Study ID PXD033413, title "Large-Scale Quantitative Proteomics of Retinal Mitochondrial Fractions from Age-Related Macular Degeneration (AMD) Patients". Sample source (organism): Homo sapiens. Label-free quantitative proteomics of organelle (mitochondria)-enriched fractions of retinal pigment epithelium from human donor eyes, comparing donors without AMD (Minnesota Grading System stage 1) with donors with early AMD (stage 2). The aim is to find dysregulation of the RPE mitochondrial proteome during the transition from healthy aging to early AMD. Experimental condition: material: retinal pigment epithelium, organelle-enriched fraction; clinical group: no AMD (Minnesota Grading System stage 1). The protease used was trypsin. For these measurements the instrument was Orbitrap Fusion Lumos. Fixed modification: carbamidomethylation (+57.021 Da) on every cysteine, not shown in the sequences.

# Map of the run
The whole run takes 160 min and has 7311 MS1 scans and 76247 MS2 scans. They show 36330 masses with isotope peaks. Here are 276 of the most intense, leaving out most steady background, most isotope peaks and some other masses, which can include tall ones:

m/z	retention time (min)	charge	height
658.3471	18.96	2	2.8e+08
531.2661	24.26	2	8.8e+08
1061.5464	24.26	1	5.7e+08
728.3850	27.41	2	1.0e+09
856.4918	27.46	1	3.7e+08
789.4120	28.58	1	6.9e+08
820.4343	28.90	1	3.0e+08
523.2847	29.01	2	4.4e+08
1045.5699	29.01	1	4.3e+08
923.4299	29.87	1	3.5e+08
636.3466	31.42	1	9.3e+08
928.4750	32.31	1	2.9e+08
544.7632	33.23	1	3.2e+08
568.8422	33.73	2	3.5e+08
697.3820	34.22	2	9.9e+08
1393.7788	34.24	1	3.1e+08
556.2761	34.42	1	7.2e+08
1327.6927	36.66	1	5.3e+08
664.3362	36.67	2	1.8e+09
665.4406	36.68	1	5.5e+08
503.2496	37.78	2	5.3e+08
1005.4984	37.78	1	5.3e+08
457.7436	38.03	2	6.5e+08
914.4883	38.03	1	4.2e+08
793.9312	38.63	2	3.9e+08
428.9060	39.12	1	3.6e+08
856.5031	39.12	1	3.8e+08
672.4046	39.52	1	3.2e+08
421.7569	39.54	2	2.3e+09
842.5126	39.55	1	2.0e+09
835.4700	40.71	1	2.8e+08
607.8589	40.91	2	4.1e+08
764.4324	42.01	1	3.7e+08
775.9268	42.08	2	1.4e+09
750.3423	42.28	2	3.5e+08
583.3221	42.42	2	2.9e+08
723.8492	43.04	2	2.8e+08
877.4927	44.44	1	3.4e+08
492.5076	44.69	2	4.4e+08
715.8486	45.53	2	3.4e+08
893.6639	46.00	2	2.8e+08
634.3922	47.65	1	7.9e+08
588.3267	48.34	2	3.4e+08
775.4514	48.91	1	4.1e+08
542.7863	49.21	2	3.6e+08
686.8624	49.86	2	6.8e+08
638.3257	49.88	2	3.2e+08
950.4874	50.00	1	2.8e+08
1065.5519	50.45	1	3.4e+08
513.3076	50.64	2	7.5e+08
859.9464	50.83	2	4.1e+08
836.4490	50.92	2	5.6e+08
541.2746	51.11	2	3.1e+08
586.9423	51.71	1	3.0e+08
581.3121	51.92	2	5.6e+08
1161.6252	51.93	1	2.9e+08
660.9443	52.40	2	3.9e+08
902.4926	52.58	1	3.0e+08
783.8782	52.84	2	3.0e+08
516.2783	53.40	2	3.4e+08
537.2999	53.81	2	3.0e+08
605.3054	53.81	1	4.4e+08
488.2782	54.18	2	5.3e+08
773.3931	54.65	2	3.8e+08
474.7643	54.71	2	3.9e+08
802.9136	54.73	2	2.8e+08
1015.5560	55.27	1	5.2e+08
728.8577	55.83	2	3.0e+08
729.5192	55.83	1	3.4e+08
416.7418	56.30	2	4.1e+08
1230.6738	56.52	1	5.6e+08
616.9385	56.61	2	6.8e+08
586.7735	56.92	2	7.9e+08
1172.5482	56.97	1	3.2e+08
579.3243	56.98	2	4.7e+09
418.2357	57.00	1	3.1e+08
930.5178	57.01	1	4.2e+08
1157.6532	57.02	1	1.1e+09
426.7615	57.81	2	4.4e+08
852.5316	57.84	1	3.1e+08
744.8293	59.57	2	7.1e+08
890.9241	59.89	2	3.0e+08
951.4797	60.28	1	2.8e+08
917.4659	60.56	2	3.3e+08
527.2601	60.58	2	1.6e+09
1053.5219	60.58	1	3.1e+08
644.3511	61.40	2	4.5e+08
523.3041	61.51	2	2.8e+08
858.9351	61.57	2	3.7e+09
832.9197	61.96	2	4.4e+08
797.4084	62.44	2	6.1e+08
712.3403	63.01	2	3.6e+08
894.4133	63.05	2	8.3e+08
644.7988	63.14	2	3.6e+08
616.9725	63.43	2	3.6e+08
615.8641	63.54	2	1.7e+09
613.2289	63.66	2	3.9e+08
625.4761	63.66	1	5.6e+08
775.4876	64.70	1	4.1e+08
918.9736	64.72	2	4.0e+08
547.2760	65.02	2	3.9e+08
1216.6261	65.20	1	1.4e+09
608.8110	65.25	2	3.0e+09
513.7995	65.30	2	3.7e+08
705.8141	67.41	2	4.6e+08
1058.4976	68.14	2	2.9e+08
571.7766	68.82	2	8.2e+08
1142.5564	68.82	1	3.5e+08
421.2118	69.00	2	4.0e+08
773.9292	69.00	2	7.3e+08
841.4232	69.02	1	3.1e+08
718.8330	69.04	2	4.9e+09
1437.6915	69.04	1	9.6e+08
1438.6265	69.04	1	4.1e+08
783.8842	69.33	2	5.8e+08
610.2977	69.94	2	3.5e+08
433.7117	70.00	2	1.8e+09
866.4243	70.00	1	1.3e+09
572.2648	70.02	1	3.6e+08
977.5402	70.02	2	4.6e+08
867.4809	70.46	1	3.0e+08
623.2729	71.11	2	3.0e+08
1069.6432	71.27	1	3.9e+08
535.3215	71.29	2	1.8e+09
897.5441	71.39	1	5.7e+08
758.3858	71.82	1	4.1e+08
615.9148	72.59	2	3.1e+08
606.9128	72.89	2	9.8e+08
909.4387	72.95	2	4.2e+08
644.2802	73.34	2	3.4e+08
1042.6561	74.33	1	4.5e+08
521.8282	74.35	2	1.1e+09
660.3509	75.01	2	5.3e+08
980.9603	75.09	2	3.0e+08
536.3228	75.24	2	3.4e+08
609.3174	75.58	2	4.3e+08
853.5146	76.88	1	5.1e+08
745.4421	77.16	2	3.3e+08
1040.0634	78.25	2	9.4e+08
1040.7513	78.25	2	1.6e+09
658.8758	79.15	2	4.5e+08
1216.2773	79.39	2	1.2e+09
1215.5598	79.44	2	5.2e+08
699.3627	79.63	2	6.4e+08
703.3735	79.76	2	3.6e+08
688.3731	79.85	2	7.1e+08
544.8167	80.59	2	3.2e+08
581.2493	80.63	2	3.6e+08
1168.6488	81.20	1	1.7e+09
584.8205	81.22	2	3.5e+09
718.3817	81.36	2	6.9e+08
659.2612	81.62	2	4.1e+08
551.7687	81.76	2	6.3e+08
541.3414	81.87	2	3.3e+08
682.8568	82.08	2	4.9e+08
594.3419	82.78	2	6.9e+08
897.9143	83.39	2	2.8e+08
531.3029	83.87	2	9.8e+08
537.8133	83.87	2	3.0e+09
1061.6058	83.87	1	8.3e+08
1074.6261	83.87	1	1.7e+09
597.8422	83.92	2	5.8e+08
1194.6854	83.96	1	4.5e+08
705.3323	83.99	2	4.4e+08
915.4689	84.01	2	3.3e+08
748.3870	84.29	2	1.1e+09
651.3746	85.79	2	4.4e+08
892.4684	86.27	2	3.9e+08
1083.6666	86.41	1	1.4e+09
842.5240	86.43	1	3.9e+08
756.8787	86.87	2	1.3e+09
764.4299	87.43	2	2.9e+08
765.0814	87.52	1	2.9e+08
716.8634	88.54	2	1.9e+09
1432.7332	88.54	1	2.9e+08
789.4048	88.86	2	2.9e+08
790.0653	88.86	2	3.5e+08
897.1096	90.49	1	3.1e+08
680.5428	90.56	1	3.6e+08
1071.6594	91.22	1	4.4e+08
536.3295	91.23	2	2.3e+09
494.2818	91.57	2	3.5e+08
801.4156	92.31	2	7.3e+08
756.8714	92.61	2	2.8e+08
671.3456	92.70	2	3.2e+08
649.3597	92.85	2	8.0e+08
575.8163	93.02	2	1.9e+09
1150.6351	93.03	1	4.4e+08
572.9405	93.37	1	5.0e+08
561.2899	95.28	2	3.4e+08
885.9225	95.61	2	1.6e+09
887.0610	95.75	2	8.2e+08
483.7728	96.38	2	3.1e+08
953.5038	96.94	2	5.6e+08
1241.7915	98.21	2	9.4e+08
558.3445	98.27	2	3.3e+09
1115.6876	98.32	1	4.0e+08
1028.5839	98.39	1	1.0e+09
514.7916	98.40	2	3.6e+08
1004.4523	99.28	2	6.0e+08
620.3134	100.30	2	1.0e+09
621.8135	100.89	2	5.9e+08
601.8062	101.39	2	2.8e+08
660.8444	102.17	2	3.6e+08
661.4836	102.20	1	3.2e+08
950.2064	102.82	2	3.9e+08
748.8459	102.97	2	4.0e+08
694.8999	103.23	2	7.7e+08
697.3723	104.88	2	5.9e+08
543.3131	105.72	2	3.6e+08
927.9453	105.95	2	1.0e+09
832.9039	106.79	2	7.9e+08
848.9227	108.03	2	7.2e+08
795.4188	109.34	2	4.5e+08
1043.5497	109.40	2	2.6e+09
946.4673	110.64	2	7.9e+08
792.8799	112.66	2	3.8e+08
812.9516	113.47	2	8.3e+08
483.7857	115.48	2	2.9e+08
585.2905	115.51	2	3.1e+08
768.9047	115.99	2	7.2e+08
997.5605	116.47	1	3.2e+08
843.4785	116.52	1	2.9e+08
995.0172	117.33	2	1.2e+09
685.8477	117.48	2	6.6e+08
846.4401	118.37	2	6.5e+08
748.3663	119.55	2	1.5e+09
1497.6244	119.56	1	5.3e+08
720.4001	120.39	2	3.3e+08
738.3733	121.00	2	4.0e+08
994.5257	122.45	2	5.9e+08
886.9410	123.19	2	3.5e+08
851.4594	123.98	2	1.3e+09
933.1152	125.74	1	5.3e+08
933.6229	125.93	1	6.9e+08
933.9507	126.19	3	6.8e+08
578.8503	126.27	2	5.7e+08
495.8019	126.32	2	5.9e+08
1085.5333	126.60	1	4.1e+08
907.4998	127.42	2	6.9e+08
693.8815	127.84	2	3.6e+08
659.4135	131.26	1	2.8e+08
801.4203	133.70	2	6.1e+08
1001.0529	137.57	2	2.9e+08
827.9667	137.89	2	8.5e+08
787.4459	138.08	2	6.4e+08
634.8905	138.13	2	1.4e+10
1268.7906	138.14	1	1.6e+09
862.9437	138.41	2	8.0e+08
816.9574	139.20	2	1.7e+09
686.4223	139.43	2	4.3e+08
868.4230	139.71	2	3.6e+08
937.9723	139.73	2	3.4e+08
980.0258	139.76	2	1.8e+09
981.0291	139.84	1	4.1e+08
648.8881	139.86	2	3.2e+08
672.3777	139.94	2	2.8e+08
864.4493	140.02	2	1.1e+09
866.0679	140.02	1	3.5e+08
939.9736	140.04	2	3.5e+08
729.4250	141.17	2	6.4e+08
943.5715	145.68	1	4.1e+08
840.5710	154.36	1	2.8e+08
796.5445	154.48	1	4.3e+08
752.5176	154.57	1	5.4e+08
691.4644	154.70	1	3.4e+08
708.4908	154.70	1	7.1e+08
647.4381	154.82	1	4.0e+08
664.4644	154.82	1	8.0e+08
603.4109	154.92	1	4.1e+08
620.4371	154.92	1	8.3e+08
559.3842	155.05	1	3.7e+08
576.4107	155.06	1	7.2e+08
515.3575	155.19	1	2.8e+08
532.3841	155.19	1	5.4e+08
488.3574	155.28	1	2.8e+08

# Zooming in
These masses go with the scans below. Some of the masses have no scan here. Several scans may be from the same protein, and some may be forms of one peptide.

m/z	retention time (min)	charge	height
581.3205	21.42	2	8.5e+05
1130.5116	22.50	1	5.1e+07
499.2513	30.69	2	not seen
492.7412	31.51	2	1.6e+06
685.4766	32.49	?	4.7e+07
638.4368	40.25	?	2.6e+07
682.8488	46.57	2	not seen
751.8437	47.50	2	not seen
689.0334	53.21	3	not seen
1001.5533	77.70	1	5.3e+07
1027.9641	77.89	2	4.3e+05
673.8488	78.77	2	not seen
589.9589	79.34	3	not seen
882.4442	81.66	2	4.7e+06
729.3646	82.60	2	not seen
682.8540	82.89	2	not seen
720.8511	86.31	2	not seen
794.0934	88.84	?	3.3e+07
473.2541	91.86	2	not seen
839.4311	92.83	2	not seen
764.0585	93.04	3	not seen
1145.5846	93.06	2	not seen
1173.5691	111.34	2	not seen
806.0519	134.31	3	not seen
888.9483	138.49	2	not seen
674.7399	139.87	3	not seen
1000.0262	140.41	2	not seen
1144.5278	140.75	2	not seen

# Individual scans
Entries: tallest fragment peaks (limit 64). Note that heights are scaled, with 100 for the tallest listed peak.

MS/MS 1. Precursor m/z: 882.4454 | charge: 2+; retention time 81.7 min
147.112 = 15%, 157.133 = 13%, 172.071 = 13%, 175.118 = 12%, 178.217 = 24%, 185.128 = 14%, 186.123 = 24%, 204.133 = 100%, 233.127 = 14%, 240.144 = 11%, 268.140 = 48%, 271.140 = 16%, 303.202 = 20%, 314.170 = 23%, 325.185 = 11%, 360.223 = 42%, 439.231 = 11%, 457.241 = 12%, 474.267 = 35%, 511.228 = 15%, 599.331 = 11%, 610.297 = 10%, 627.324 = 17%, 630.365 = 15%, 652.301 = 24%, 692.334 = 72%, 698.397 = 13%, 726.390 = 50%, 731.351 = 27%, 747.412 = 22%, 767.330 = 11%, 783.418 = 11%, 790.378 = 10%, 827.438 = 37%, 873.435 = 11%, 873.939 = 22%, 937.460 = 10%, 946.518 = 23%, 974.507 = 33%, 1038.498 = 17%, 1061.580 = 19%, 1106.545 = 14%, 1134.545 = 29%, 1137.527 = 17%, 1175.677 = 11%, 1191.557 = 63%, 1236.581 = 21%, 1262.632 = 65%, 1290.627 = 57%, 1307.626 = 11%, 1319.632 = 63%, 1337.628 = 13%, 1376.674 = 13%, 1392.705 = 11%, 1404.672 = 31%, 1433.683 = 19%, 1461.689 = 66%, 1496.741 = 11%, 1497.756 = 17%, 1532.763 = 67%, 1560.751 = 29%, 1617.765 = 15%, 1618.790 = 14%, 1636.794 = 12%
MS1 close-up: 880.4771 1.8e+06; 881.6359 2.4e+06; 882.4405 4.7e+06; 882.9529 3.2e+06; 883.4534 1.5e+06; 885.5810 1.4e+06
Peak assignments: 147.112 = y1; 204.133 = y2; 303.202 = y3; 360.223 = y4; 474.267 = y5; 790.378 = y8; 937.460 = y9; 1038.498 = y10; 1496.741 = y14; 268.140 = b2; 627.324 = b5; 726.390 = b6; 827.438 = b7; 974.507 = b8; 1134.545 = b9; 1191.557 = b10; 1290.627 = b11; 1404.672 = b12; 1461.689 = b13; 731.351 = b13^2; 1560.751 = b14; 1617.765 = b15; 186.123 = y2-H2O; 457.241 = y5-NH3; 511.228 = b4-NH3; 610.297 = b5-NH3; 240.144 = a2; 599.331 = a5; 698.397 = a6; 1106.545 = a9; 1262.632 = a11; 1376.674 = a12; 1532.763 = a14; 873.435 = p-H2O^2; 873.939 = p-NH3^2; 172.071 = NG internal; 271.140 = GVN internal; 1497.756 = y14+i
Best hit: (pyro)-QRPYVVTFCGVNGVGK
Chance of being right: 99%
Source protein: Signal recognition particle receptor subunit alpha (SRPRA, P08240)

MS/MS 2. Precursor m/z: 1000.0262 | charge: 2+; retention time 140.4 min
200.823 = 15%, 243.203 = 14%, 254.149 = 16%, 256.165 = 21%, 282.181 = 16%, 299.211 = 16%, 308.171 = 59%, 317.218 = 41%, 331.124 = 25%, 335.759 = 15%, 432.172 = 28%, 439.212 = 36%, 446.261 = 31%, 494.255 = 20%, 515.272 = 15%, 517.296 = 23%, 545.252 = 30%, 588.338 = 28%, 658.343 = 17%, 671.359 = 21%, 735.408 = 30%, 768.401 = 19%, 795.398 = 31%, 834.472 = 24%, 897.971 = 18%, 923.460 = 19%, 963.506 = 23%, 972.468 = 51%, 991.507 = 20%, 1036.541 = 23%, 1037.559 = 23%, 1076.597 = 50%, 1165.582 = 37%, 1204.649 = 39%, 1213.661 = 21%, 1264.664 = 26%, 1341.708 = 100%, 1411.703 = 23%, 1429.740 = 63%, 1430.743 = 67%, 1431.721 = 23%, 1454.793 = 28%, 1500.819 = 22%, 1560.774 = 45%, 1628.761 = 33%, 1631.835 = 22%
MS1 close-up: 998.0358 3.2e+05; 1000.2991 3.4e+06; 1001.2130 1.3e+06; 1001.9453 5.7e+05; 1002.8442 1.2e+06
Peak assignments: 317.218 = y3; 446.261 = y4; 517.296 = y5; 588.338 = y6; 735.408 = y7; 834.472 = y8; 963.506 = y9; 1076.597 = y10; 1204.649 = y11; 1341.708 = y12; 671.359 = y12^2; 1454.793 = y13; 432.172 = b4; 545.252 = b5; 658.343 = b6; 795.398 = b7; 923.460 = b8; 1036.541 = b9; 1165.582 = b10; 1264.664 = b11; 1411.703 = b12; 768.401 = b14-H2O^2; 991.507 = p-NH3^2; 331.124 = SQD internal
Best hit: TSQDLIHQLEVFAAEGLK
Chance of being right: 99%
Source protein: Alpha-catulin (CTNNAL1, Q9UBT7)
Probably mixed in: VAHMMPDILLALTDDMGR (2+), giving 308.171 = b3; 439.212 = b4; 1429.740 = y13; 1560.774 = y14

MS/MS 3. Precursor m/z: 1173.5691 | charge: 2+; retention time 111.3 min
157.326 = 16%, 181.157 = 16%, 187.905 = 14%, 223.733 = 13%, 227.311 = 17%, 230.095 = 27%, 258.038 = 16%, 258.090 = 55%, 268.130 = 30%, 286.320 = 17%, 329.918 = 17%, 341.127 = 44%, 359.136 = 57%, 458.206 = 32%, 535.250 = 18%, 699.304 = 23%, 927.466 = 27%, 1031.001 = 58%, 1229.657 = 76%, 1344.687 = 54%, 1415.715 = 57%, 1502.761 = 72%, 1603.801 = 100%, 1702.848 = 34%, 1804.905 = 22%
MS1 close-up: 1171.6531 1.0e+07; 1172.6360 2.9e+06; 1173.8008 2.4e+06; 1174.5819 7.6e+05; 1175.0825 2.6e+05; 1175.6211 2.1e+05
Peak assignments: 1229.657 = y11; 1344.687 = y12; 1415.715 = y13; 1502.761 = y14; 1603.801 = y15; 1702.848 = y16; 1031.001 = y19^2; 268.130 = b3-H2O; 230.095 = PC-CO internal; 258.090 = PC internal; 341.127 = PCT-H2O internal; 359.136 = PCT internal; 458.206 = VPCT internal
Best hit: GEVPCTVTSAS(fo)PLEEATLSELK
Chance of being right: 40%
Competing matches: something unlisted (confidence 60%)
Source protein: ATP synthase peripheral stalk subunit OSCP, mitochondrial (ATP5PO, P48047), if the peptide is right

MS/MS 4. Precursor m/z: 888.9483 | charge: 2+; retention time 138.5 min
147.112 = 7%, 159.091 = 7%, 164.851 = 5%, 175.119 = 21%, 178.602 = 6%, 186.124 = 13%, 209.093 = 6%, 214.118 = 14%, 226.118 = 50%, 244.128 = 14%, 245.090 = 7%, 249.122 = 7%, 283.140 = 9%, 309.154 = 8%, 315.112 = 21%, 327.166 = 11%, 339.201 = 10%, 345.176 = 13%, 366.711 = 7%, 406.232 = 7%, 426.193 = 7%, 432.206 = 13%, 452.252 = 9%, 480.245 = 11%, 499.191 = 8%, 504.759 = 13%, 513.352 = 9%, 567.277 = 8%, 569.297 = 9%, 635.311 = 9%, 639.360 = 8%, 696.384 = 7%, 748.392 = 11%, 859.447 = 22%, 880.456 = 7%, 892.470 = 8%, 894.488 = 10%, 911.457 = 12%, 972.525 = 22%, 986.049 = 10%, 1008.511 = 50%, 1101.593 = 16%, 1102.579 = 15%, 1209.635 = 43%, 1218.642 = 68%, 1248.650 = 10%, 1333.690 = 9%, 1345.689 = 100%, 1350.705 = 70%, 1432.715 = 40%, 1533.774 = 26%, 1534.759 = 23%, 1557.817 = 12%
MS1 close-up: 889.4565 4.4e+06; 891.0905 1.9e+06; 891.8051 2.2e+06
Peak assignments: 175.119 = y1; 696.384 = y5; 859.447 = y6; 972.525 = y7; 1101.593 = y8; 1248.650 = y9; 1345.689 = y10; 1432.715 = y11; 1533.774 = y12; 244.128 = b2; 345.176 = b3; 432.206 = b4; 226.118 = b2-H2O; 327.166 = b3-H2O
Best hit: DKTSPFELYQFFVR
Chance of being right: 99%
Source protein: Tyrosine--tRNA ligase, mitochondrial (YARS2, Q9Y2Z4)

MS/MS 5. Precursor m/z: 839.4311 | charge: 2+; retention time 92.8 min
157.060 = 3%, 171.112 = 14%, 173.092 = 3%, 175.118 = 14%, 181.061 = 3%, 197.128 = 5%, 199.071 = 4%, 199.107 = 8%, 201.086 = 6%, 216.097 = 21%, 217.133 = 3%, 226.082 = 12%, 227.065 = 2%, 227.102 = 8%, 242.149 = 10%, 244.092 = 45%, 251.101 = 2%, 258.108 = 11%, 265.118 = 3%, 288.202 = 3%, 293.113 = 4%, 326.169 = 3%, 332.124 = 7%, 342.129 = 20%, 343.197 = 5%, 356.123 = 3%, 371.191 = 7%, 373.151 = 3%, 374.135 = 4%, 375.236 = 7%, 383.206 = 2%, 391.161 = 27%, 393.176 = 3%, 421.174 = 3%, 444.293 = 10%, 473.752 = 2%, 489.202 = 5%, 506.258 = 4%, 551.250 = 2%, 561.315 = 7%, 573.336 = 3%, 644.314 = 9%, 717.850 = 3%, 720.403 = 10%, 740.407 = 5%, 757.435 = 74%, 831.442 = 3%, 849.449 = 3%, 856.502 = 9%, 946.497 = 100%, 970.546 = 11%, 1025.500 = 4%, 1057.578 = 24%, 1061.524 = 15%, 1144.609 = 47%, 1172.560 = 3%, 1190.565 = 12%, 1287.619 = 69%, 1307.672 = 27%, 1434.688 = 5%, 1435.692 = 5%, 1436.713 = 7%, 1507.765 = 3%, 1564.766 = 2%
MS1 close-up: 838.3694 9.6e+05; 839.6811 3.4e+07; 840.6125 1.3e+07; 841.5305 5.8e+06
Peak assignments: 175.118 = y1; 288.202 = y2; 375.236 = y3; 561.315 = y4; 757.435 = y6; 856.502 = y7; 970.546 = y8; 1057.578 = y9; 1144.609 = y10; 1307.672 = y11; 1436.713 = y12; 1564.766 = y14; 171.112 = b2; 242.149 = b3; 371.191 = b4; 740.407 = y6-NH3; 343.197 = a4; 258.108 = GAE internal; 383.206 = PVW internal; 421.174 = GAEY internal
Best hit: IGAEYSSNVPVWSLR
Chance of being right: 99%
Source protein: Protein O-mannosyl-transferase 1 (POMT1, Q9Y6A1)
Probably mixed in: NEFPEDPEFEAVVR (2+), giving 244.092 = b2; 391.161 = b3; 444.293 = y4; 573.336 = y5; 720.403 = y6; 849.449 = y7; 946.497 = y8; 1061.524 = y9; 1190.565 = y10; 1287.619 = y11; 1434.688 = y12

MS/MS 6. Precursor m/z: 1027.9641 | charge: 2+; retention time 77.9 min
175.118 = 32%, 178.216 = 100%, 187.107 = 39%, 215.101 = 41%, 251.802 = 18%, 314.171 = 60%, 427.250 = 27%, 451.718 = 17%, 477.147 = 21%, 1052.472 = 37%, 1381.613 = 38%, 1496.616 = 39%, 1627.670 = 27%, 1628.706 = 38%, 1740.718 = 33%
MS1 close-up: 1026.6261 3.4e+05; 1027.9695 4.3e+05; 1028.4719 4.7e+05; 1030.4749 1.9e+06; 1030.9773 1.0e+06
Peak assignments: 175.118 = y1; 1052.472 = y8; 1381.613 = y11; 1496.616 = y12; 1627.670 = y13; 1740.718 = y14; 215.101 = b2; 314.171 = b3; 427.250 = b4; 187.107 = a2
Best hit: DVVLMDDDVECTMVEKR selected as M+1
Chance of being right: 90%
Source protein: Protein kinase C theta type (PRKCQ, Q04759)

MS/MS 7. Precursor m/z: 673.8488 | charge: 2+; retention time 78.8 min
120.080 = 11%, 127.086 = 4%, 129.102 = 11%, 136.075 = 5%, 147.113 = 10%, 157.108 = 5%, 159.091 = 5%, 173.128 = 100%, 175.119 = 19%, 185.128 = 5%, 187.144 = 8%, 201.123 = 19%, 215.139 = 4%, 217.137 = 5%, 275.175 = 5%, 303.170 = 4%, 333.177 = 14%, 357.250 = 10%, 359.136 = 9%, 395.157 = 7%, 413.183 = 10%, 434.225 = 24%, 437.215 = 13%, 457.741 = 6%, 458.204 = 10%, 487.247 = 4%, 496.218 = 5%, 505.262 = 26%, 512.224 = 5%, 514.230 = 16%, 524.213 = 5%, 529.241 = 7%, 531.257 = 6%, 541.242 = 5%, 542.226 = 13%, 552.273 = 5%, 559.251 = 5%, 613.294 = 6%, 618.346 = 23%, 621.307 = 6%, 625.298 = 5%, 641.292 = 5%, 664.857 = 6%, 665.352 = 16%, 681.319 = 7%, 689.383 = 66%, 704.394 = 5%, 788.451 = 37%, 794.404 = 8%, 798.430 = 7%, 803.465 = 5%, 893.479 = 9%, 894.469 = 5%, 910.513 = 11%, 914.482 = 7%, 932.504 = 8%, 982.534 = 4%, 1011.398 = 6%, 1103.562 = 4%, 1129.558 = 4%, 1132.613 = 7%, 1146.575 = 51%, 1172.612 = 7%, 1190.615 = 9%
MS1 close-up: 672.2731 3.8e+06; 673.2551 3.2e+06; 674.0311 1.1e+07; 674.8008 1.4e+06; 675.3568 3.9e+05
Peak assignments: 147.113 = y1; 333.177 = y3; 434.225 = y4; 505.262 = y5; 618.346 = y6; 689.383 = y7; 788.451 = y8; 1146.575 = y11; 201.123 = b2; 559.251 = b5; 129.102 = y1-H2O; 487.247 = y5-H2O; 1129.558 = y11-NH3; 395.157 = b4-NH3; 541.242 = b5-H2O; 542.226 = b5-NH3; 641.292 = b6-NH3; 173.128 = a2; 531.257 = a5; 185.128 = AL internal; 359.136 = D(-h2o)NF internal; 458.204 = VD(-h2o)NF internal; 120.080 = imm F
Best hit: TVD(-h2o)NFVALATGEK
Chance of being right: 90%
Source protein: Peptidyl-prolyl cis-trans isomerase B (PPIB, P23284)

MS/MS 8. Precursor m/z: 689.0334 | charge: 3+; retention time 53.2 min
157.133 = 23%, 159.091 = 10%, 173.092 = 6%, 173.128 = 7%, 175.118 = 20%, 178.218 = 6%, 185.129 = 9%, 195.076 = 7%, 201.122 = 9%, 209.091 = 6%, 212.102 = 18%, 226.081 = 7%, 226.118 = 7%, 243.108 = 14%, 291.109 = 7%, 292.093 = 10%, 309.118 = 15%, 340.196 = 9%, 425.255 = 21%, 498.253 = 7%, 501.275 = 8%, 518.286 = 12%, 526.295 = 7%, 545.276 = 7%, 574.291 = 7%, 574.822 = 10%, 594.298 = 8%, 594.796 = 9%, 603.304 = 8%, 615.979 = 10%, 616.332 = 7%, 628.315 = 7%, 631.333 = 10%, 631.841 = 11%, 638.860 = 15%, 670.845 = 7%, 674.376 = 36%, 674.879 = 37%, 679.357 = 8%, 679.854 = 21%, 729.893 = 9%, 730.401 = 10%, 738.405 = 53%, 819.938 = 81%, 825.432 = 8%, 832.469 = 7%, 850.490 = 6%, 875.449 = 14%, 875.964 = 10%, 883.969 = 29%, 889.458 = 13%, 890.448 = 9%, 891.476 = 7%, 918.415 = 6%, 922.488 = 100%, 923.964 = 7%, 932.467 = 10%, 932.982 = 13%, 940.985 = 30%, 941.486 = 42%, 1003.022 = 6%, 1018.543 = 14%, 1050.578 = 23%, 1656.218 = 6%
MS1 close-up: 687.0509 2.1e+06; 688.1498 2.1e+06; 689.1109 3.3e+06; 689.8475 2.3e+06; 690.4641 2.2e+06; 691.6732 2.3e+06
Peak assignments: 175.118 = y1; 425.255 = y8^2; 518.286 = y10^2; 574.822 = y11^2; 638.860 = y12^2; 674.376 = y13^2; 738.405 = y14^2; 819.938 = y15^2; 883.969 = y16^2; 940.985 = y17^2; 185.129 = b2; 832.469 = y8-NH3; 1018.543 = y10-NH3; 729.893 = y14-NH3^2; 875.449 = y16-NH3^2; 932.467 = y17-NH3^2; 157.133 = a2; 243.108 = NQ internal; 674.879 = y13^2+i; 730.401 = y14-NH3^2+i; 941.486 = y17^2+i
Best hit: ALNQYQAQLGEPRPGLGPR
Chance of being right: 99%
Source protein: Prolyl 3-hydroxylase 3 (P3H3, Q8IVL6)

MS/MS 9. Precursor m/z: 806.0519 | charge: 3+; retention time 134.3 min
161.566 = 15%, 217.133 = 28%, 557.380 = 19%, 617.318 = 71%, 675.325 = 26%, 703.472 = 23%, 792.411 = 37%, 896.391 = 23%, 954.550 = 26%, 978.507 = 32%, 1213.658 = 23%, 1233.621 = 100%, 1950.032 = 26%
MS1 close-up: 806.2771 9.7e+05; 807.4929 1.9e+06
Peak assignments: 792.411 = y6; 978.507 = y8; 1233.621 = y11; 617.318 = y11^2
Best hit: EAPFSEFFLDPGTSVLDTCRK
Chance of being right: 60%
Competing matches: something unlisted (confidence 40%)
Source protein: Tyrosine--tRNA ligase, mitochondrial (YARS2, Q9Y2Z4), if the peptide is right

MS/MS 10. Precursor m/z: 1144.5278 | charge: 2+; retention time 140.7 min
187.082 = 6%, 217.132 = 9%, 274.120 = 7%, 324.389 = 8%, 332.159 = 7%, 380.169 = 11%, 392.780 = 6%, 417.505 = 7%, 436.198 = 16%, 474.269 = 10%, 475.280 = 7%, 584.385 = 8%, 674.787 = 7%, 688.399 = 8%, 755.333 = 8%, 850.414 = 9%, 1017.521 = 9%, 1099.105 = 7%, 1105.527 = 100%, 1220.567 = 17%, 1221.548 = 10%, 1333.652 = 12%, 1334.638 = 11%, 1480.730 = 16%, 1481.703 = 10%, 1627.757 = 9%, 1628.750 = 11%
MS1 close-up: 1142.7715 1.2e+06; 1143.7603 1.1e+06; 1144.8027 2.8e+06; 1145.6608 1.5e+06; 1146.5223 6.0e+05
Peak assignments: 436.198 = y3; 850.414 = y7; 1105.527 = y10; 1220.567 = y11; 1333.652 = y12; 1480.730 = y13; 1627.757 = y14; 1628.750 = y14+i
Best hit: EAPFSEFFLDPGTSVLDTCR
Chance of being right: 90%
Source protein: Tyrosine--tRNA ligase, mitochondrial (YARS2, Q9Y2Z4)

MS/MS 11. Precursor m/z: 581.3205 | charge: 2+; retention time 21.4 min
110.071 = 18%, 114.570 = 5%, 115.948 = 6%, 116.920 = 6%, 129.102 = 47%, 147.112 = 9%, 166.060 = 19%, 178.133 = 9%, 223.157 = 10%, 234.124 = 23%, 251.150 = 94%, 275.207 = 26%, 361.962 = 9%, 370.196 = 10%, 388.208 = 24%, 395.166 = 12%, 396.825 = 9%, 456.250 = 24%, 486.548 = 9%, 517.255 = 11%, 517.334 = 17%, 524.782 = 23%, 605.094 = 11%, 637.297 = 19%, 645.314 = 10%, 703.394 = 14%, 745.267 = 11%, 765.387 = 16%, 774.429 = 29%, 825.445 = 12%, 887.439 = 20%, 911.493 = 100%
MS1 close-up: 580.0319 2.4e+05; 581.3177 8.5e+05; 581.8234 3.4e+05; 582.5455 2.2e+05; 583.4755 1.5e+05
Peak assignments: 147.112 = y1; 275.207 = y2; 517.334 = y4; 703.394 = y6; 774.429 = y7; 911.493 = y8; 456.250 = y8^2; 524.782 = y9^2; 251.150 = b2; 388.208 = b3; 645.314 = b6; 887.439 = b8; 129.102 = y1-H2O; 370.196 = b3-H2O; 223.157 = a2; 395.166 = HAAD internal; 110.071 = imm H
Best hit: LHHAADLEKK
Chance of being right: 99%
Source protein: Inositol 1,4,5-trisphosphate-gated calcium channel ITPR1 (ITPR1, Q14643)

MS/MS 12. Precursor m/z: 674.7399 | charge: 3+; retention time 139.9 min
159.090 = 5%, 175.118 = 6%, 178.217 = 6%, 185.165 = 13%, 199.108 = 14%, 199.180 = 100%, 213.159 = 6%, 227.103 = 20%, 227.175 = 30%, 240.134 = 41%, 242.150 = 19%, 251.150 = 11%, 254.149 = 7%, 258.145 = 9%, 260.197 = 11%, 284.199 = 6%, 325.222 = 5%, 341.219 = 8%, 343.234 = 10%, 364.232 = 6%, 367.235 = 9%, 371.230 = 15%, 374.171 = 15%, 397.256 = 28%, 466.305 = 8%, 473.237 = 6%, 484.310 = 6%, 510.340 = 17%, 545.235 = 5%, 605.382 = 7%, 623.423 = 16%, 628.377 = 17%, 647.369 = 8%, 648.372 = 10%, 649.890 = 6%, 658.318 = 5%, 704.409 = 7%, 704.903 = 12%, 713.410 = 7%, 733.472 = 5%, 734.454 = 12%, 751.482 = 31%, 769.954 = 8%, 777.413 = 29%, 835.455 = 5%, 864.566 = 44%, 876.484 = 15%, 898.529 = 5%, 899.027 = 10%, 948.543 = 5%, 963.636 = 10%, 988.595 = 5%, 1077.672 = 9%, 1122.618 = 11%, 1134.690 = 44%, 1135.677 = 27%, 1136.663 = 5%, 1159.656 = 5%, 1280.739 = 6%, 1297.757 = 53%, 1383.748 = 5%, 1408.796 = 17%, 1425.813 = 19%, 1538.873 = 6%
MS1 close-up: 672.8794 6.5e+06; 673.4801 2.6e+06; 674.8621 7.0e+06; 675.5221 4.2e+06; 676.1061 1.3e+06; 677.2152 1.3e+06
Peak assignments: 260.197 = y2; 397.256 = y3; 510.340 = y4; 623.423 = y5; 751.482 = y6; 864.566 = y7; 963.636 = y8; 1077.672 = y9; 1134.690 = y10; 1297.757 = y11; 1425.813 = y12; 713.410 = y12^2; 769.954 = y13^2; 898.529 = y16^2; 227.175 = b2; 284.199 = b3; 484.310 = b5; 734.454 = y6-NH3; 1280.739 = y11-NH3; 1408.796 = y12-NH3; 704.903 = y12-NH3^2; 367.235 = b4-H2O; 466.305 = b5-H2O; 199.180 = a2; 185.165 = VI-CO internal; 213.159 = VI internal; 240.134 = GTV-H2O internal; 242.150 = IQ internal; 251.150 = LH internal; 258.145 = GTV internal; 341.219 = VIQ internal; 364.232 = LLH internal; 371.230 = LGTV internal; 899.027 = y16^2+i
Best hit: LLGTVIQYGNVIQLLHLK
Chance of being right: 99%
Source protein: Inositol 1,4,5-trisphosphate-gated calcium channel ITPR1 (ITPR1, Q14643)

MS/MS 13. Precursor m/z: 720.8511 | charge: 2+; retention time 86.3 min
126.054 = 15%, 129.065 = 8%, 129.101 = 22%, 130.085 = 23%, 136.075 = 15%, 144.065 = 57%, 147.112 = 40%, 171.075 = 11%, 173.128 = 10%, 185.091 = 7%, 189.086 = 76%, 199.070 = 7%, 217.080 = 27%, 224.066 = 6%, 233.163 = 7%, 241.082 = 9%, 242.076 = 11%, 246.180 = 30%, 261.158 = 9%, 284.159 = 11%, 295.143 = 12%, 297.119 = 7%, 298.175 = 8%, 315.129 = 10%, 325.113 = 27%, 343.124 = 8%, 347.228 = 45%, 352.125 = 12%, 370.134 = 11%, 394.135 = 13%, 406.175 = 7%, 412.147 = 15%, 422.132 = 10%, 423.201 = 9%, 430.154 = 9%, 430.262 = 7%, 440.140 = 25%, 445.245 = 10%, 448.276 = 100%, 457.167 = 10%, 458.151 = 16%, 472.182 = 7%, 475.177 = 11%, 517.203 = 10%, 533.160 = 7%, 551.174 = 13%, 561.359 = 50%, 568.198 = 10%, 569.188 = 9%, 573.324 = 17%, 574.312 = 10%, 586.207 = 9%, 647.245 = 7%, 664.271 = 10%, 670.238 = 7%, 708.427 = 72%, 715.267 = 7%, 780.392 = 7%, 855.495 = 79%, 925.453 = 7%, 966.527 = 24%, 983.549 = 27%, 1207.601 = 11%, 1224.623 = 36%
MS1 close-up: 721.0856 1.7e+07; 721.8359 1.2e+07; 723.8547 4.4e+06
Peak assignments: 147.112 = y1; 246.180 = y2; 347.228 = y3; 448.276 = y4; 561.359 = y5; 708.427 = y6; 855.495 = y7; 983.549 = y8; 1224.623 = y11; 217.080 = b2; 458.151 = b5; 586.207 = b6; 129.101 = y1-H2O; 130.085 = y1-NH3; 430.262 = y4-H2O; 966.527 = y8-NH3; 1207.601 = y11-NH3; 199.070 = b2-H2O; 440.140 = b5-H2O; 568.198 = b6-H2O; 715.267 = b7-H2O; 189.086 = a2; 430.154 = a5; 224.066 = N(-nh3)GS-H2O internal; 233.163 = FI-CO internal; 242.076 = N(-nh3)GS internal; 261.158 = FI internal; 295.143 = FF internal; 343.124 = TN(-nh3)GS internal; 370.134 = N(-nh3)GSQ internal; 423.201 = QFF internal
Best hit: DTN(-nh3)GSQFFITTVK
Chance of being right: 60%
Competing matches: DTNGSQ(-nh3)FFITTVK (confidence 10%); something unlisted (confidence 30%)
Too few site-determining ions to place the modification firmly.
Source protein: Peptidyl-prolyl cis-trans isomerase B (PPIB, P23284), if the peptide is right

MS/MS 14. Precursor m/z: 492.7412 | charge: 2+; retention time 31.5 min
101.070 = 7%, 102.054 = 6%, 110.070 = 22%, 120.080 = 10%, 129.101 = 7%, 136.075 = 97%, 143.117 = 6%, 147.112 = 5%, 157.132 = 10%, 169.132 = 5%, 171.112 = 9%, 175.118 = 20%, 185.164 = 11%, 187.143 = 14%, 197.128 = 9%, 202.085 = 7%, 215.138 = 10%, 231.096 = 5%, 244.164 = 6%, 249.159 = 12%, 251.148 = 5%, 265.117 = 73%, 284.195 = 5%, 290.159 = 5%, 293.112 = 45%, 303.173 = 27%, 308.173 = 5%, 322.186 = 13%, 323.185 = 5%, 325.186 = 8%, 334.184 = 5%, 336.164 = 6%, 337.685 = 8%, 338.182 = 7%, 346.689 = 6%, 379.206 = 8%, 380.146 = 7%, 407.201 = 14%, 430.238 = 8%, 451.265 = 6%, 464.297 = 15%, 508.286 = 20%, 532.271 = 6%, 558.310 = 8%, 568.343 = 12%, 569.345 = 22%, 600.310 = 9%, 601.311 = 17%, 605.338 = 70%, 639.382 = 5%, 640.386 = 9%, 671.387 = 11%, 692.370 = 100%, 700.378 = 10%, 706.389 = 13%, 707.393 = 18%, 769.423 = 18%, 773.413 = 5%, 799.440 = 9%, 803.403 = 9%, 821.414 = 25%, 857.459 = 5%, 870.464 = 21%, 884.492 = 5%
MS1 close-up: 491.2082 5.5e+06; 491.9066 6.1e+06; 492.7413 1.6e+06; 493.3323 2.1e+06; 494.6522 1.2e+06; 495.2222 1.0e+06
Peak assignments: 175.118 = y1; 338.182 = y2; 451.265 = y3; 508.286 = y4; 605.338 = y5; 303.173 = y5^2; 692.370 = y6; 346.689 = y6^2; 821.414 = y7; 293.112 = b2; 380.146 = b3; 337.685 = y6-H2O^2; 803.403 = y7-H2O; 265.117 = a2; 143.117 = GI-CO internal; 171.112 = GI internal; 102.054 = imm E; 136.075 = imm Y
Best hit: YESPGIYR
Chance of being right: 99%
Source protein: VPS10 domain-containing receptor SorCS2 (SORCS2, Q96PQ0)

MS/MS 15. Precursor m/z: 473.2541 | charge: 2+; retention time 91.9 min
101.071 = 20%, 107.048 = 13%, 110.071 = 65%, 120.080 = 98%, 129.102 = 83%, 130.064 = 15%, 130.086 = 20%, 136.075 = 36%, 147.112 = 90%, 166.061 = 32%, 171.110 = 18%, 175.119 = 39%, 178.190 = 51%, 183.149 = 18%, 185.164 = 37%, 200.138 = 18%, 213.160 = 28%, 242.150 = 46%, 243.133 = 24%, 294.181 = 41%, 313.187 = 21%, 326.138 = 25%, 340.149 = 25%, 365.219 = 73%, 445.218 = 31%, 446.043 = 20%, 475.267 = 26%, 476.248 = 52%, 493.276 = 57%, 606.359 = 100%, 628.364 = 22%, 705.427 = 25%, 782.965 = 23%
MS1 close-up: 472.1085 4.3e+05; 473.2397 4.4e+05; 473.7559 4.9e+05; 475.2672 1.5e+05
Peak assignments: 147.112 = y1; 294.181 = y2; 365.219 = y3; 493.276 = y4; 606.359 = y5; 705.427 = y6; 340.149 = b3; 129.102 = y1-H2O; 130.086 = y1-NH3; 475.267 = y4-H2O; 476.248 = y4-NH3; 185.164 = VL-CO internal; 213.160 = VL internal; 242.150 = LQ internal; 313.187 = LQA internal; 101.071 = imm Q; 120.080 = imm F
Best hit: (pyro)-QEVLQAFK
Chance of being right: 99%
Source protein: Inositol 1,4,5-trisphosphate-gated calcium channel ITPR1 (ITPR1, Q14643)

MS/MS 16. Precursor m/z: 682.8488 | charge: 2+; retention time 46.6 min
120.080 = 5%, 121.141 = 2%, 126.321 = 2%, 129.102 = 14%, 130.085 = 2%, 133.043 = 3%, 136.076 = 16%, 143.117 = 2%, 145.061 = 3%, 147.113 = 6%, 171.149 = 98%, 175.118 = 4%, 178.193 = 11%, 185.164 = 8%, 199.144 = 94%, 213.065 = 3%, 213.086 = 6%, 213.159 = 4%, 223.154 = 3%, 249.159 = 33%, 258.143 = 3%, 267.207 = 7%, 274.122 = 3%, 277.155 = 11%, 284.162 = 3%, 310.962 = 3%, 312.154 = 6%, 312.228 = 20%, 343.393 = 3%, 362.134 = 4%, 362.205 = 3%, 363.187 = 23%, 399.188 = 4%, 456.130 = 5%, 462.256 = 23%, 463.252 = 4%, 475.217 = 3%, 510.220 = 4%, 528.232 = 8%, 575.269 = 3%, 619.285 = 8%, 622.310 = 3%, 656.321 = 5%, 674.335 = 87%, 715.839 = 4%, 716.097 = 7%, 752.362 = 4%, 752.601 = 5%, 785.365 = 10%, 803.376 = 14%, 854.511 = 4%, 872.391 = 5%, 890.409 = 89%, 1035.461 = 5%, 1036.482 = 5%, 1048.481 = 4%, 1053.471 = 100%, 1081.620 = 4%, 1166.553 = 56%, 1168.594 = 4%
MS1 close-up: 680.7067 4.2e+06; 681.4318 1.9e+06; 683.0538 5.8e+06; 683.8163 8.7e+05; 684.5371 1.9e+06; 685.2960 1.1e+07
Peak assignments: 147.113 = y1; 363.187 = y3; 462.256 = y4; 674.335 = y6; 803.376 = y7; 890.409 = y8; 1053.471 = y9; 1166.553 = y10; 199.144 = b2; 312.228 = b3; 129.102 = y1-H2O; 130.085 = y1-NH3; 258.143 = y2-H2O; 656.321 = y6-H2O; 785.365 = y7-H2O; 872.391 = y8-H2O; 1035.461 = y9-H2O; 575.269 = y10-NH3^2; 171.149 = a2; 185.164 = VI-CO internal; 213.086 = PD internal; 213.159 = VI internal; 249.159 = IY-CO internal; 277.155 = IY internal; 312.154 = PDV internal; 399.188 = PDVS internal; 463.252 = VIYS internal; 528.232 = PDVSE internal; 136.076 = imm Y
Best hit: VVIYSEPDVSEK
Chance of being right: 99%
Source protein: Beta/gamma crystallin domain-containing protein 1 (CRYBG1, Q9Y4K1)

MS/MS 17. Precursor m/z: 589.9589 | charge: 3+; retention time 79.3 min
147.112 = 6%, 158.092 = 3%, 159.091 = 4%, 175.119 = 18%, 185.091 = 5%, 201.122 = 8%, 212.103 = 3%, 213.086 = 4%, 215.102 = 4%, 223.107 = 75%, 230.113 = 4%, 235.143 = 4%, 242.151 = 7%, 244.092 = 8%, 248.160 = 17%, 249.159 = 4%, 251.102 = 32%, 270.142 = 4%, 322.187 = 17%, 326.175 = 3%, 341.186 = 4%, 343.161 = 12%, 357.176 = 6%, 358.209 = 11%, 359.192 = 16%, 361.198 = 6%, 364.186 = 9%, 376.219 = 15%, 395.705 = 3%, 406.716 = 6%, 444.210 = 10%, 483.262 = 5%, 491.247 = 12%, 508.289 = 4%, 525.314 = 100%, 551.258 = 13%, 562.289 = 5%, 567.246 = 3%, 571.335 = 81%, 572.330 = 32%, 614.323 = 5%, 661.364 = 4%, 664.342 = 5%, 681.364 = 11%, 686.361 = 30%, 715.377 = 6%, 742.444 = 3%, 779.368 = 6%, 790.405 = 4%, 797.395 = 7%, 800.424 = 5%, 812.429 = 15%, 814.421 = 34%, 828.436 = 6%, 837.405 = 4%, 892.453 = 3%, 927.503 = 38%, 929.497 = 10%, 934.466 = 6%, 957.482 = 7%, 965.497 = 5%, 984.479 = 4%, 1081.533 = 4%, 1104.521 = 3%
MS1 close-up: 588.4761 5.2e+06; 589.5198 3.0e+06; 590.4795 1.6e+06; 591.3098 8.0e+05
Peak assignments: 175.119 = y1; 322.187 = y2; 551.258 = y5; 664.342 = y6; 779.368 = y7; 213.086 = b2; 326.175 = b3; 562.289 = b5; 661.364 = b6; 790.405 = b7; 395.705 = b7^2; 1104.521 = b10; 797.395 = b15^2; 158.092 = y1-NH3; 185.091 = a2
Best hit: PDLVHVEAQDLGGDFR
Chance of being right: 90%
Source protein: VPS10 domain-containing receptor SorCS2 (SORCS2, Q96PQ0)

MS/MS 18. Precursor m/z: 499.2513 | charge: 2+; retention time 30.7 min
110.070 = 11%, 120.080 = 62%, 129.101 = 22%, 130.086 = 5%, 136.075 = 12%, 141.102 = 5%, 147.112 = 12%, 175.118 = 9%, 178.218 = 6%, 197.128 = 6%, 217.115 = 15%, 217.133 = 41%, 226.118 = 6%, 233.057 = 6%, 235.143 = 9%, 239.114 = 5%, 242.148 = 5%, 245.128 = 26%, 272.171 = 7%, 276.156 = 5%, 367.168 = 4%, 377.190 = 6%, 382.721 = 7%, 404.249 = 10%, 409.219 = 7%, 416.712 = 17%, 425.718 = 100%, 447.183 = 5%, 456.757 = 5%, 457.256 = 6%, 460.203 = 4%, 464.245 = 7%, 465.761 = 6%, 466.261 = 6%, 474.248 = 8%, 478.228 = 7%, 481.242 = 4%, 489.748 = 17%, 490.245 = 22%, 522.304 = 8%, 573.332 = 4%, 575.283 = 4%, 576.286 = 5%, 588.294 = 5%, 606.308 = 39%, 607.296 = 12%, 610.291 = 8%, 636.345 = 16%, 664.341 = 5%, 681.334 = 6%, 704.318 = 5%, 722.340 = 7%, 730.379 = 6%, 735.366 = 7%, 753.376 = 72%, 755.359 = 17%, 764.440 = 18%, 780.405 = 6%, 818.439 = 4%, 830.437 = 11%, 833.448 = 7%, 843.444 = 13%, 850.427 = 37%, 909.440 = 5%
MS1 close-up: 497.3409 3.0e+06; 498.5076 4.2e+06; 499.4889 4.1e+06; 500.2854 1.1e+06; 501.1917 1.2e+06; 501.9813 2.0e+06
Peak assignments: 147.112 = y1; 276.156 = y2; 404.249 = y3; 606.308 = y5; 753.376 = y6; 377.190 = y6^2; 850.427 = y7; 425.718 = y7^2; 245.128 = b2; 129.101 = y1-H2O; 130.086 = y1-NH3; 588.294 = y5-H2O; 735.366 = y6-H2O; 416.712 = y7-H2O^2; 217.133 = a2; 490.245 = p-H2O^2; 447.183 = PFSD internal; 460.203 = SDKE internal; 478.228 = FSDK internal; 575.283 = PFSDK internal; 704.318 = PFSDKE internal; 120.080 = imm F
Best hit: FPFSDKEK
Chance of being right: 99%
Source protein: Inositol 1,4,5-trisphosphate-gated calcium channel ITPR1 (ITPR1, Q14643)

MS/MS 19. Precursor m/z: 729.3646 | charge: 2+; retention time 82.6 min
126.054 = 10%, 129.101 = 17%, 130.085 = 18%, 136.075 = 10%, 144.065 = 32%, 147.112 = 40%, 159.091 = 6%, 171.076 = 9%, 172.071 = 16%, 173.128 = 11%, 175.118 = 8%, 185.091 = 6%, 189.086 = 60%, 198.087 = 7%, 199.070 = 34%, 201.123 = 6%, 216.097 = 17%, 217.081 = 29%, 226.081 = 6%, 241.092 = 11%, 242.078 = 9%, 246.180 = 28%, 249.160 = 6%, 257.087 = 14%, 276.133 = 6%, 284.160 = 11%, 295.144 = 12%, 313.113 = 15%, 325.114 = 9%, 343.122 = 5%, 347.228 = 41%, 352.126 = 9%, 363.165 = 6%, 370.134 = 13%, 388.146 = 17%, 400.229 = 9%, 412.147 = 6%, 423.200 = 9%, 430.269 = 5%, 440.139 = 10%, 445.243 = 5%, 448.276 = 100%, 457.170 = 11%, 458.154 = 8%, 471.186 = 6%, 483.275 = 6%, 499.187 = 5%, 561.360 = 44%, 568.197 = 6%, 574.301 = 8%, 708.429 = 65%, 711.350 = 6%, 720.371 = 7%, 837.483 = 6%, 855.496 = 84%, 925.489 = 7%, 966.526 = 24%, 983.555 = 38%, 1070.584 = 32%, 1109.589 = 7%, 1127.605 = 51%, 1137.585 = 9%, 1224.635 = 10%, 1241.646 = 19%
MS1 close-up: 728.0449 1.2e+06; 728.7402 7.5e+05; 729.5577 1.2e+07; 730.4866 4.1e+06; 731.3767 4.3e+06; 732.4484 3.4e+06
Peak assignments: 147.112 = y1; 246.180 = y2; 347.228 = y3; 448.276 = y4; 561.360 = y5; 708.429 = y6; 855.496 = y7; 983.555 = y8; 1070.584 = y9; 1127.605 = y10; 1241.646 = y11; 217.081 = b2; 388.146 = b4; 129.101 = y1-H2O; 130.085 = y1-NH3; 430.269 = y4-H2O; 837.483 = y7-H2O; 966.526 = y8-NH3; 483.275 = y8-H2O^2; 1109.589 = y10-H2O; 1224.635 = y11-NH3; 199.070 = b2-H2O; 313.113 = b3-H2O; 370.134 = b4-H2O; 457.170 = b5-H2O; 458.154 = b5-NH3; 189.086 = a2; 172.071 = NG internal; 173.128 = TV-CO internal; 198.087 = TN-H2O internal; 201.123 = TV internal; 216.097 = TN internal; 276.133 = QF internal; 295.144 = FF internal; 363.165 = SQF internal; 423.200 = QFF internal
Best hit: DTNGSQFFITTVK
Chance of being right: 99%
Source protein: Peptidyl-prolyl cis-trans isomerase B (PPIB, P23284)

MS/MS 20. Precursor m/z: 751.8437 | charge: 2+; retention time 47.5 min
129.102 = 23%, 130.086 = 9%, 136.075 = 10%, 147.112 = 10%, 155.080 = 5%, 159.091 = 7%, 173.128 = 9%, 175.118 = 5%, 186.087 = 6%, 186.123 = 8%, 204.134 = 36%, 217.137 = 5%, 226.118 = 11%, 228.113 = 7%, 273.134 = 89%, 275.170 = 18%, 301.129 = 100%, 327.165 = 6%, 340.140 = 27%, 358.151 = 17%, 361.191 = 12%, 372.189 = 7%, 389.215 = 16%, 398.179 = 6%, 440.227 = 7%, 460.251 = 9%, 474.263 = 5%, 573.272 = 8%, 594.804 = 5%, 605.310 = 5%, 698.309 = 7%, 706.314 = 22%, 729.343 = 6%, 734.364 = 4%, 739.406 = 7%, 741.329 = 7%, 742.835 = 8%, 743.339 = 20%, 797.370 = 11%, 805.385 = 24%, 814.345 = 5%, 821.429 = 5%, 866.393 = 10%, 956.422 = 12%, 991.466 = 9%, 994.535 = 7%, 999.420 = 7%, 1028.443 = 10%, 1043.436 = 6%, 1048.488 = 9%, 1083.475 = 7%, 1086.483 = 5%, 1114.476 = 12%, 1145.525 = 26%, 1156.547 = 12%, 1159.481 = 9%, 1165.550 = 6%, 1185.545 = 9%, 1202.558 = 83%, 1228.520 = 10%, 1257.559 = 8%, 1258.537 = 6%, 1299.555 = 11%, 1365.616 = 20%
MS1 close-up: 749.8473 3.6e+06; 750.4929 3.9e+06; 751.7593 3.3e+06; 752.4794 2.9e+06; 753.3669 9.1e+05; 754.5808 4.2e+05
Peak assignments: 147.112 = y1; 204.134 = y2; 275.170 = y3; 389.215 = y4; 460.251 = y5; 706.314 = y7; 805.385 = y8; 991.466 = y9; 1048.488 = y10; 1145.525 = y11; 573.272 = y11^2; 1202.558 = y12; 1365.616 = y13; 301.129 = b2; 358.151 = b3; 698.309 = b6; 797.370 = b7; 1043.436 = b9; 1114.476 = b10; 1228.520 = b11; 1299.555 = b12; 129.102 = y1-H2O; 130.086 = y1-NH3; 186.123 = y2-H2O; 372.189 = y4-NH3; 1185.545 = y12-NH3; 340.140 = b3-H2O; 273.134 = a2; 1086.483 = a10; 742.835 = p-H2O^2; 743.339 = p-NH3^2; 155.080 = GP internal; 186.087 = AN internal; 398.179 = GPGW internal; 440.227 = PGWV internal; 136.075 = imm Y; 159.091 = imm W
Best hit: HYGPGWVS(fo)MANAGK
Chance of being right: 85%
Competing matches: something unlisted (confidence 15%)
Source protein: Peptidyl-prolyl cis-trans isomerase B (PPIB, P23284)

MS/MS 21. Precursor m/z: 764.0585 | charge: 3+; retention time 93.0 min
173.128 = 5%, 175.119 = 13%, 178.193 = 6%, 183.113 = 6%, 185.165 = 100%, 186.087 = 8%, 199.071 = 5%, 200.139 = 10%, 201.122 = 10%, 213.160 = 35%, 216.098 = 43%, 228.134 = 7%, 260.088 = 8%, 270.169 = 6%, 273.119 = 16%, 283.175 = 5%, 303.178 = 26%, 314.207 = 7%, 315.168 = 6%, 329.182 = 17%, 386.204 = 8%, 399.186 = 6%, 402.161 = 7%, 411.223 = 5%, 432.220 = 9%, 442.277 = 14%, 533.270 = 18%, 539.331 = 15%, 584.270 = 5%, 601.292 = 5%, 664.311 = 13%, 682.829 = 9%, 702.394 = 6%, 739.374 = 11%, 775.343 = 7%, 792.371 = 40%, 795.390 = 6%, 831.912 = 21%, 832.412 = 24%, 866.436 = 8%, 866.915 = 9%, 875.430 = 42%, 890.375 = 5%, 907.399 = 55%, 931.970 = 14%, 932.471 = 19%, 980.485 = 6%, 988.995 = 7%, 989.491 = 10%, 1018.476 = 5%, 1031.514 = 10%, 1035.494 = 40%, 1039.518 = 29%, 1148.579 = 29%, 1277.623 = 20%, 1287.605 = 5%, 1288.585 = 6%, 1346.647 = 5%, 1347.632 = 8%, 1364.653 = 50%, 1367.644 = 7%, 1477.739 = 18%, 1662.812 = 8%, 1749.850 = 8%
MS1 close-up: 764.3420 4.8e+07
Peak assignments: 175.119 = y1; 303.178 = y2; 432.220 = y3; 533.270 = y4; 664.311 = y5; 792.371 = y6; 907.399 = y7; 1035.494 = y8; 1148.579 = y9; 1277.623 = y10; 1364.653 = y11; 682.829 = y11^2; 1477.739 = y12; 739.374 = y12^2; 1662.812 = y14; 831.912 = y14^2; 1749.850 = y15; 875.430 = y15^2; 931.970 = y16^2; 988.995 = y17^2; 1039.518 = y18^2; 213.160 = b2; 314.207 = b3; 775.343 = y6-NH3; 890.375 = y7-NH3; 1018.476 = y8-NH3; 1346.647 = y11-H2O; 1347.632 = y11-NH3; 866.915 = y15-NH3^2; 980.485 = y17-NH3^2; 411.223 = b4-NH3; 185.165 = a2; 173.128 = VT-CO internal; 183.113 = VT-H2O internal; 186.087 = GQ internal; 200.139 = NL-CO internal; 201.122 = VT internal; 216.098 = TN internal; 228.134 = NL internal; 273.119 = SGQ internal; 315.168 = VTN internal; 329.182 = TNL internal; 386.204 = LSGQ internal; 832.412 = y14^2+i; 932.471 = y16^2+i; 989.491 = y17^2+i
Best hit: LVTNLSGQLSELKDQMTEQR
Chance of being right: 99%
Source protein: Inositol 1,4,5-trisphosphate-gated calcium channel ITPR1 (ITPR1, Q14643)

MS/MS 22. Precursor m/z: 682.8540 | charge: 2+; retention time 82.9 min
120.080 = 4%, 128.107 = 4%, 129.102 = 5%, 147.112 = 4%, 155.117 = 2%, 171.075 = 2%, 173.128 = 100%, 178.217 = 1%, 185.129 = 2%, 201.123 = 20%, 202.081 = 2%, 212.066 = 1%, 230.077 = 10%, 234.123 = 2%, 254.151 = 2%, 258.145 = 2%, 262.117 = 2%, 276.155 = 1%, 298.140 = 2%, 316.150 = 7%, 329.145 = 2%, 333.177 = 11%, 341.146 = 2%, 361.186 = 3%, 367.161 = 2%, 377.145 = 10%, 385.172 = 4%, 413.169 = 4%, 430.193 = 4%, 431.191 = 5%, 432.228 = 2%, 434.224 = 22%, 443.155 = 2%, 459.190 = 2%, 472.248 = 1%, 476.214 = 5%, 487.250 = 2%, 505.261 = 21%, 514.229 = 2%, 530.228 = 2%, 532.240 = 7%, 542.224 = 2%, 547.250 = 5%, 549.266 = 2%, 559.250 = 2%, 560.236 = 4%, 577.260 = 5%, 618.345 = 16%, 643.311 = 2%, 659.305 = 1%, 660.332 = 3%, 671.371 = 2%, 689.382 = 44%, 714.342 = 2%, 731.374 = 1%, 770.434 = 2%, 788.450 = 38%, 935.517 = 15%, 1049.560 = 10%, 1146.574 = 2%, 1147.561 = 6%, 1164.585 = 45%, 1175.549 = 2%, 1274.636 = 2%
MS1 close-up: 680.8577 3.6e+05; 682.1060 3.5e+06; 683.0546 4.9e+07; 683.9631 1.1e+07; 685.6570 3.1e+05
Relative to scan 7, this peptide measures about 18.01 Da heavier. The peaks in common include that scan's b2, y1, y3, y4, y5, y6, y7 and y8. Moved by the same mass: that scan's b5 to 577.260, y11 to 1164.585.
Peak assignments: 147.112 = y1; 276.155 = y2; 333.177 = y3; 434.224 = y4; 505.261 = y5; 618.345 = y6; 689.382 = y7; 788.450 = y8; 935.517 = y9; 1049.560 = y10; 1164.585 = y11; 201.123 = b2; 316.150 = b3; 430.193 = b4; 577.260 = b5; 129.102 = y1-H2O; 258.145 = y2-H2O; 487.250 = y5-H2O; 671.371 = y7-H2O; 770.434 = y8-H2O; 1146.574 = y11-H2O; 1147.561 = y11-NH3; 298.140 = b3-H2O; 413.169 = b4-NH3; 559.250 = b5-H2O; 560.236 = b5-NH3; 659.305 = b6-NH3; 173.128 = a2; 549.266 = a5; 185.129 = AL internal; 202.081 = DN-CO internal; 230.077 = DN internal; 234.123 = NF-CO internal; 262.117 = NF internal; 329.145 = VDN internal; 361.186 = NFV internal; 377.145 = DNF internal; 476.214 = VDNF internal; 120.080 = imm F
Best hit: TVDNFVALATGEK
Chance of being right: 99%
Source protein: Peptidyl-prolyl cis-trans isomerase B (PPIB, P23284)

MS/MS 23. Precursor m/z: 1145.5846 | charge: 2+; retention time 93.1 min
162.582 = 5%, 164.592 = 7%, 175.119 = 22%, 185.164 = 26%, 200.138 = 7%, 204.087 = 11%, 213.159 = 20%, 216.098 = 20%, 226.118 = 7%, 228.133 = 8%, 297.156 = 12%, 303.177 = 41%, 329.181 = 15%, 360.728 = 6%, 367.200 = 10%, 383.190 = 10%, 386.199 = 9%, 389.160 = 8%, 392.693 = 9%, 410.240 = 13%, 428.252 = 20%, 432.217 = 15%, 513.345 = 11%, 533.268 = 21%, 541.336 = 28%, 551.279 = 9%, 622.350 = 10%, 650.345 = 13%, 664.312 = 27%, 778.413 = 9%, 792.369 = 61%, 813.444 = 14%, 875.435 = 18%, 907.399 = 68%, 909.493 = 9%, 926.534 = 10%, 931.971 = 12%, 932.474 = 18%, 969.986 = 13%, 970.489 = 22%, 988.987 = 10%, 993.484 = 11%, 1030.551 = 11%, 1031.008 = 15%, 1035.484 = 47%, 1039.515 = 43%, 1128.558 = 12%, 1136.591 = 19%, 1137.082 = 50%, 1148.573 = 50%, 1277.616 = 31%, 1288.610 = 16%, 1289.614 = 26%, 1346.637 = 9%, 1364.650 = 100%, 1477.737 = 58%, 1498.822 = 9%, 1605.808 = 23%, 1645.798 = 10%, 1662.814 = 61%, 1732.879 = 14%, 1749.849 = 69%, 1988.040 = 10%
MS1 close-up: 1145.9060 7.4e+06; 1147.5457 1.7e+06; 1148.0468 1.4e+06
The same neutral mass as scan 21, in a different charge state and at about the same time. The peaks in common include that scan's y11, y12, y14, y15, y15^2, y16^2, y17^2 and y18^2.
Peak assignments: 175.119 = y1; 303.177 = y2; 432.217 = y3; 533.268 = y4; 664.312 = y5; 792.369 = y6; 907.399 = y7; 1035.484 = y8; 1148.573 = y9; 1277.616 = y10; 1364.650 = y11; 1477.737 = y12; 1605.808 = y13; 1662.814 = y14; 1749.849 = y15; 875.435 = y15^2; 931.971 = y16^2; 988.987 = y17^2; 1039.515 = y18^2; 213.159 = b2; 428.252 = b4; 541.336 = b5; 813.444 = b8; 926.534 = b9; 1498.822 = b14; 1988.040 = b18; 1346.637 = y11-H2O; 1645.798 = y14-NH3; 1031.008 = y18-NH3^2; 410.240 = b4-H2O; 909.493 = b9-NH3; 185.164 = a2; 513.345 = a5; 1136.591 = p-H2O^2; 1137.082 = p-NH3^2; 200.138 = NL-CO internal; 216.098 = TN internal; 228.133 = NL internal; 329.181 = TNL internal; 932.474 = y16^2+i
Best hit: LVTNLSGQLSELKDQMTEQR
Chance of being right: 99%
Source protein: Inositol 1,4,5-trisphosphate-gated calcium channel ITPR1 (ITPR1, Q14643)

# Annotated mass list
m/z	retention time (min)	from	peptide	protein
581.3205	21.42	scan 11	LHHAADLEKK	ITPR1
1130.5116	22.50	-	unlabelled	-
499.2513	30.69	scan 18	FPFSDKEK	ITPR1
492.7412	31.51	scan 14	YESPGIYR	SORCS2
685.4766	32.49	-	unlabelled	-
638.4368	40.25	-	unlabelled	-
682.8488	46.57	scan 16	VVIYSEPDVSEK	CRYBG1
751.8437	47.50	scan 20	HYGPGWVS(fo)MANAGK	PPIB
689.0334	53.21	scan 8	ALNQYQAQLGEPRPGLGPR	P3H3
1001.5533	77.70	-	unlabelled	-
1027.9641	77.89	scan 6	DVVLMDDDVECTMVEKR selected as M+1	PRKCQ
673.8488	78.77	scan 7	TVD(-h2o)NFVALATGEK	PPIB
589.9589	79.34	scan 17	PDLVHVEAQDLGGDFR	SORCS2
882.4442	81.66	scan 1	(pyro)-QRPYVVTFCGVNGVGK	SRPRA
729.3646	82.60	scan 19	DTNGSQFFITTVK	PPIB
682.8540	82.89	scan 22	TVDNFVALATGEK	PPIB
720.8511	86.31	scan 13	DTN(-nh3)GSQFFITTVK (uncertain)	PPIB, if the peptide is right
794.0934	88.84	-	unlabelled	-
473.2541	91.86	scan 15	(pyro)-QEVLQAFK	ITPR1
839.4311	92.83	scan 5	IGAEYSSNVPVWSLR	POMT1
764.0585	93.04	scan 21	LVTNLSGQLSELKDQMTEQR	ITPR1
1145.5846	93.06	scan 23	LVTNLSGQLSELKDQMTEQR	ITPR1
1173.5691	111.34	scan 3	GEVPCTVTSAS(fo)PLEEATLSELK (only a guess)	ATP5PO, if the peptide is right
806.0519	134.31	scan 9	EAPFSEFFLDPGTSVLDTCRK (uncertain)	YARS2, if the peptide is right
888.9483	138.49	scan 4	DKTSPFELYQFFVR	YARS2
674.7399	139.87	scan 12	LLGTVIQYGNVIQLLHLK	ITPR1
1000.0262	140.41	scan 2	TSQDLIHQLEVFAAEGLK	CTNNAL1
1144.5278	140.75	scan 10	EAPFSEFFLDPGTSVLDTCR	YARS2

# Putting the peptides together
- Scans 4 and 10: 2 peptides of Tyrosine--tRNA ligase, mitochondrial (YARS2, Q9Y2Z4). These scans cover residues 295-308 and 395-414 of its 477 residues. Scan 9 may belong here too.
- Scans 7, 19, 20 and 22: 3 peptides of Peptidyl-prolyl cis-trans isomerase B (PPIB, P23284). These scans cover residues 72-84 and 132-158 of its 216 residues. Scan 13 may belong here too.
- Scans 11, 12, 15, 18, 21 and 23: 5 peptides of Inositol 1,4,5-trisphosphate-gated calcium channel ITPR1 (ITPR1, Q14643). These scans cover residues 92-101, 110-127, 853-860, 1101-1108 and 2716-2735 of its 2758 residues.
- Scans 14 and 17: 2 peptides of VPS10 domain-containing receptor SorCS2 (SORCS2, Q96PQ0). These scans cover residues 305-320 and 842-849 of its 1159 residues.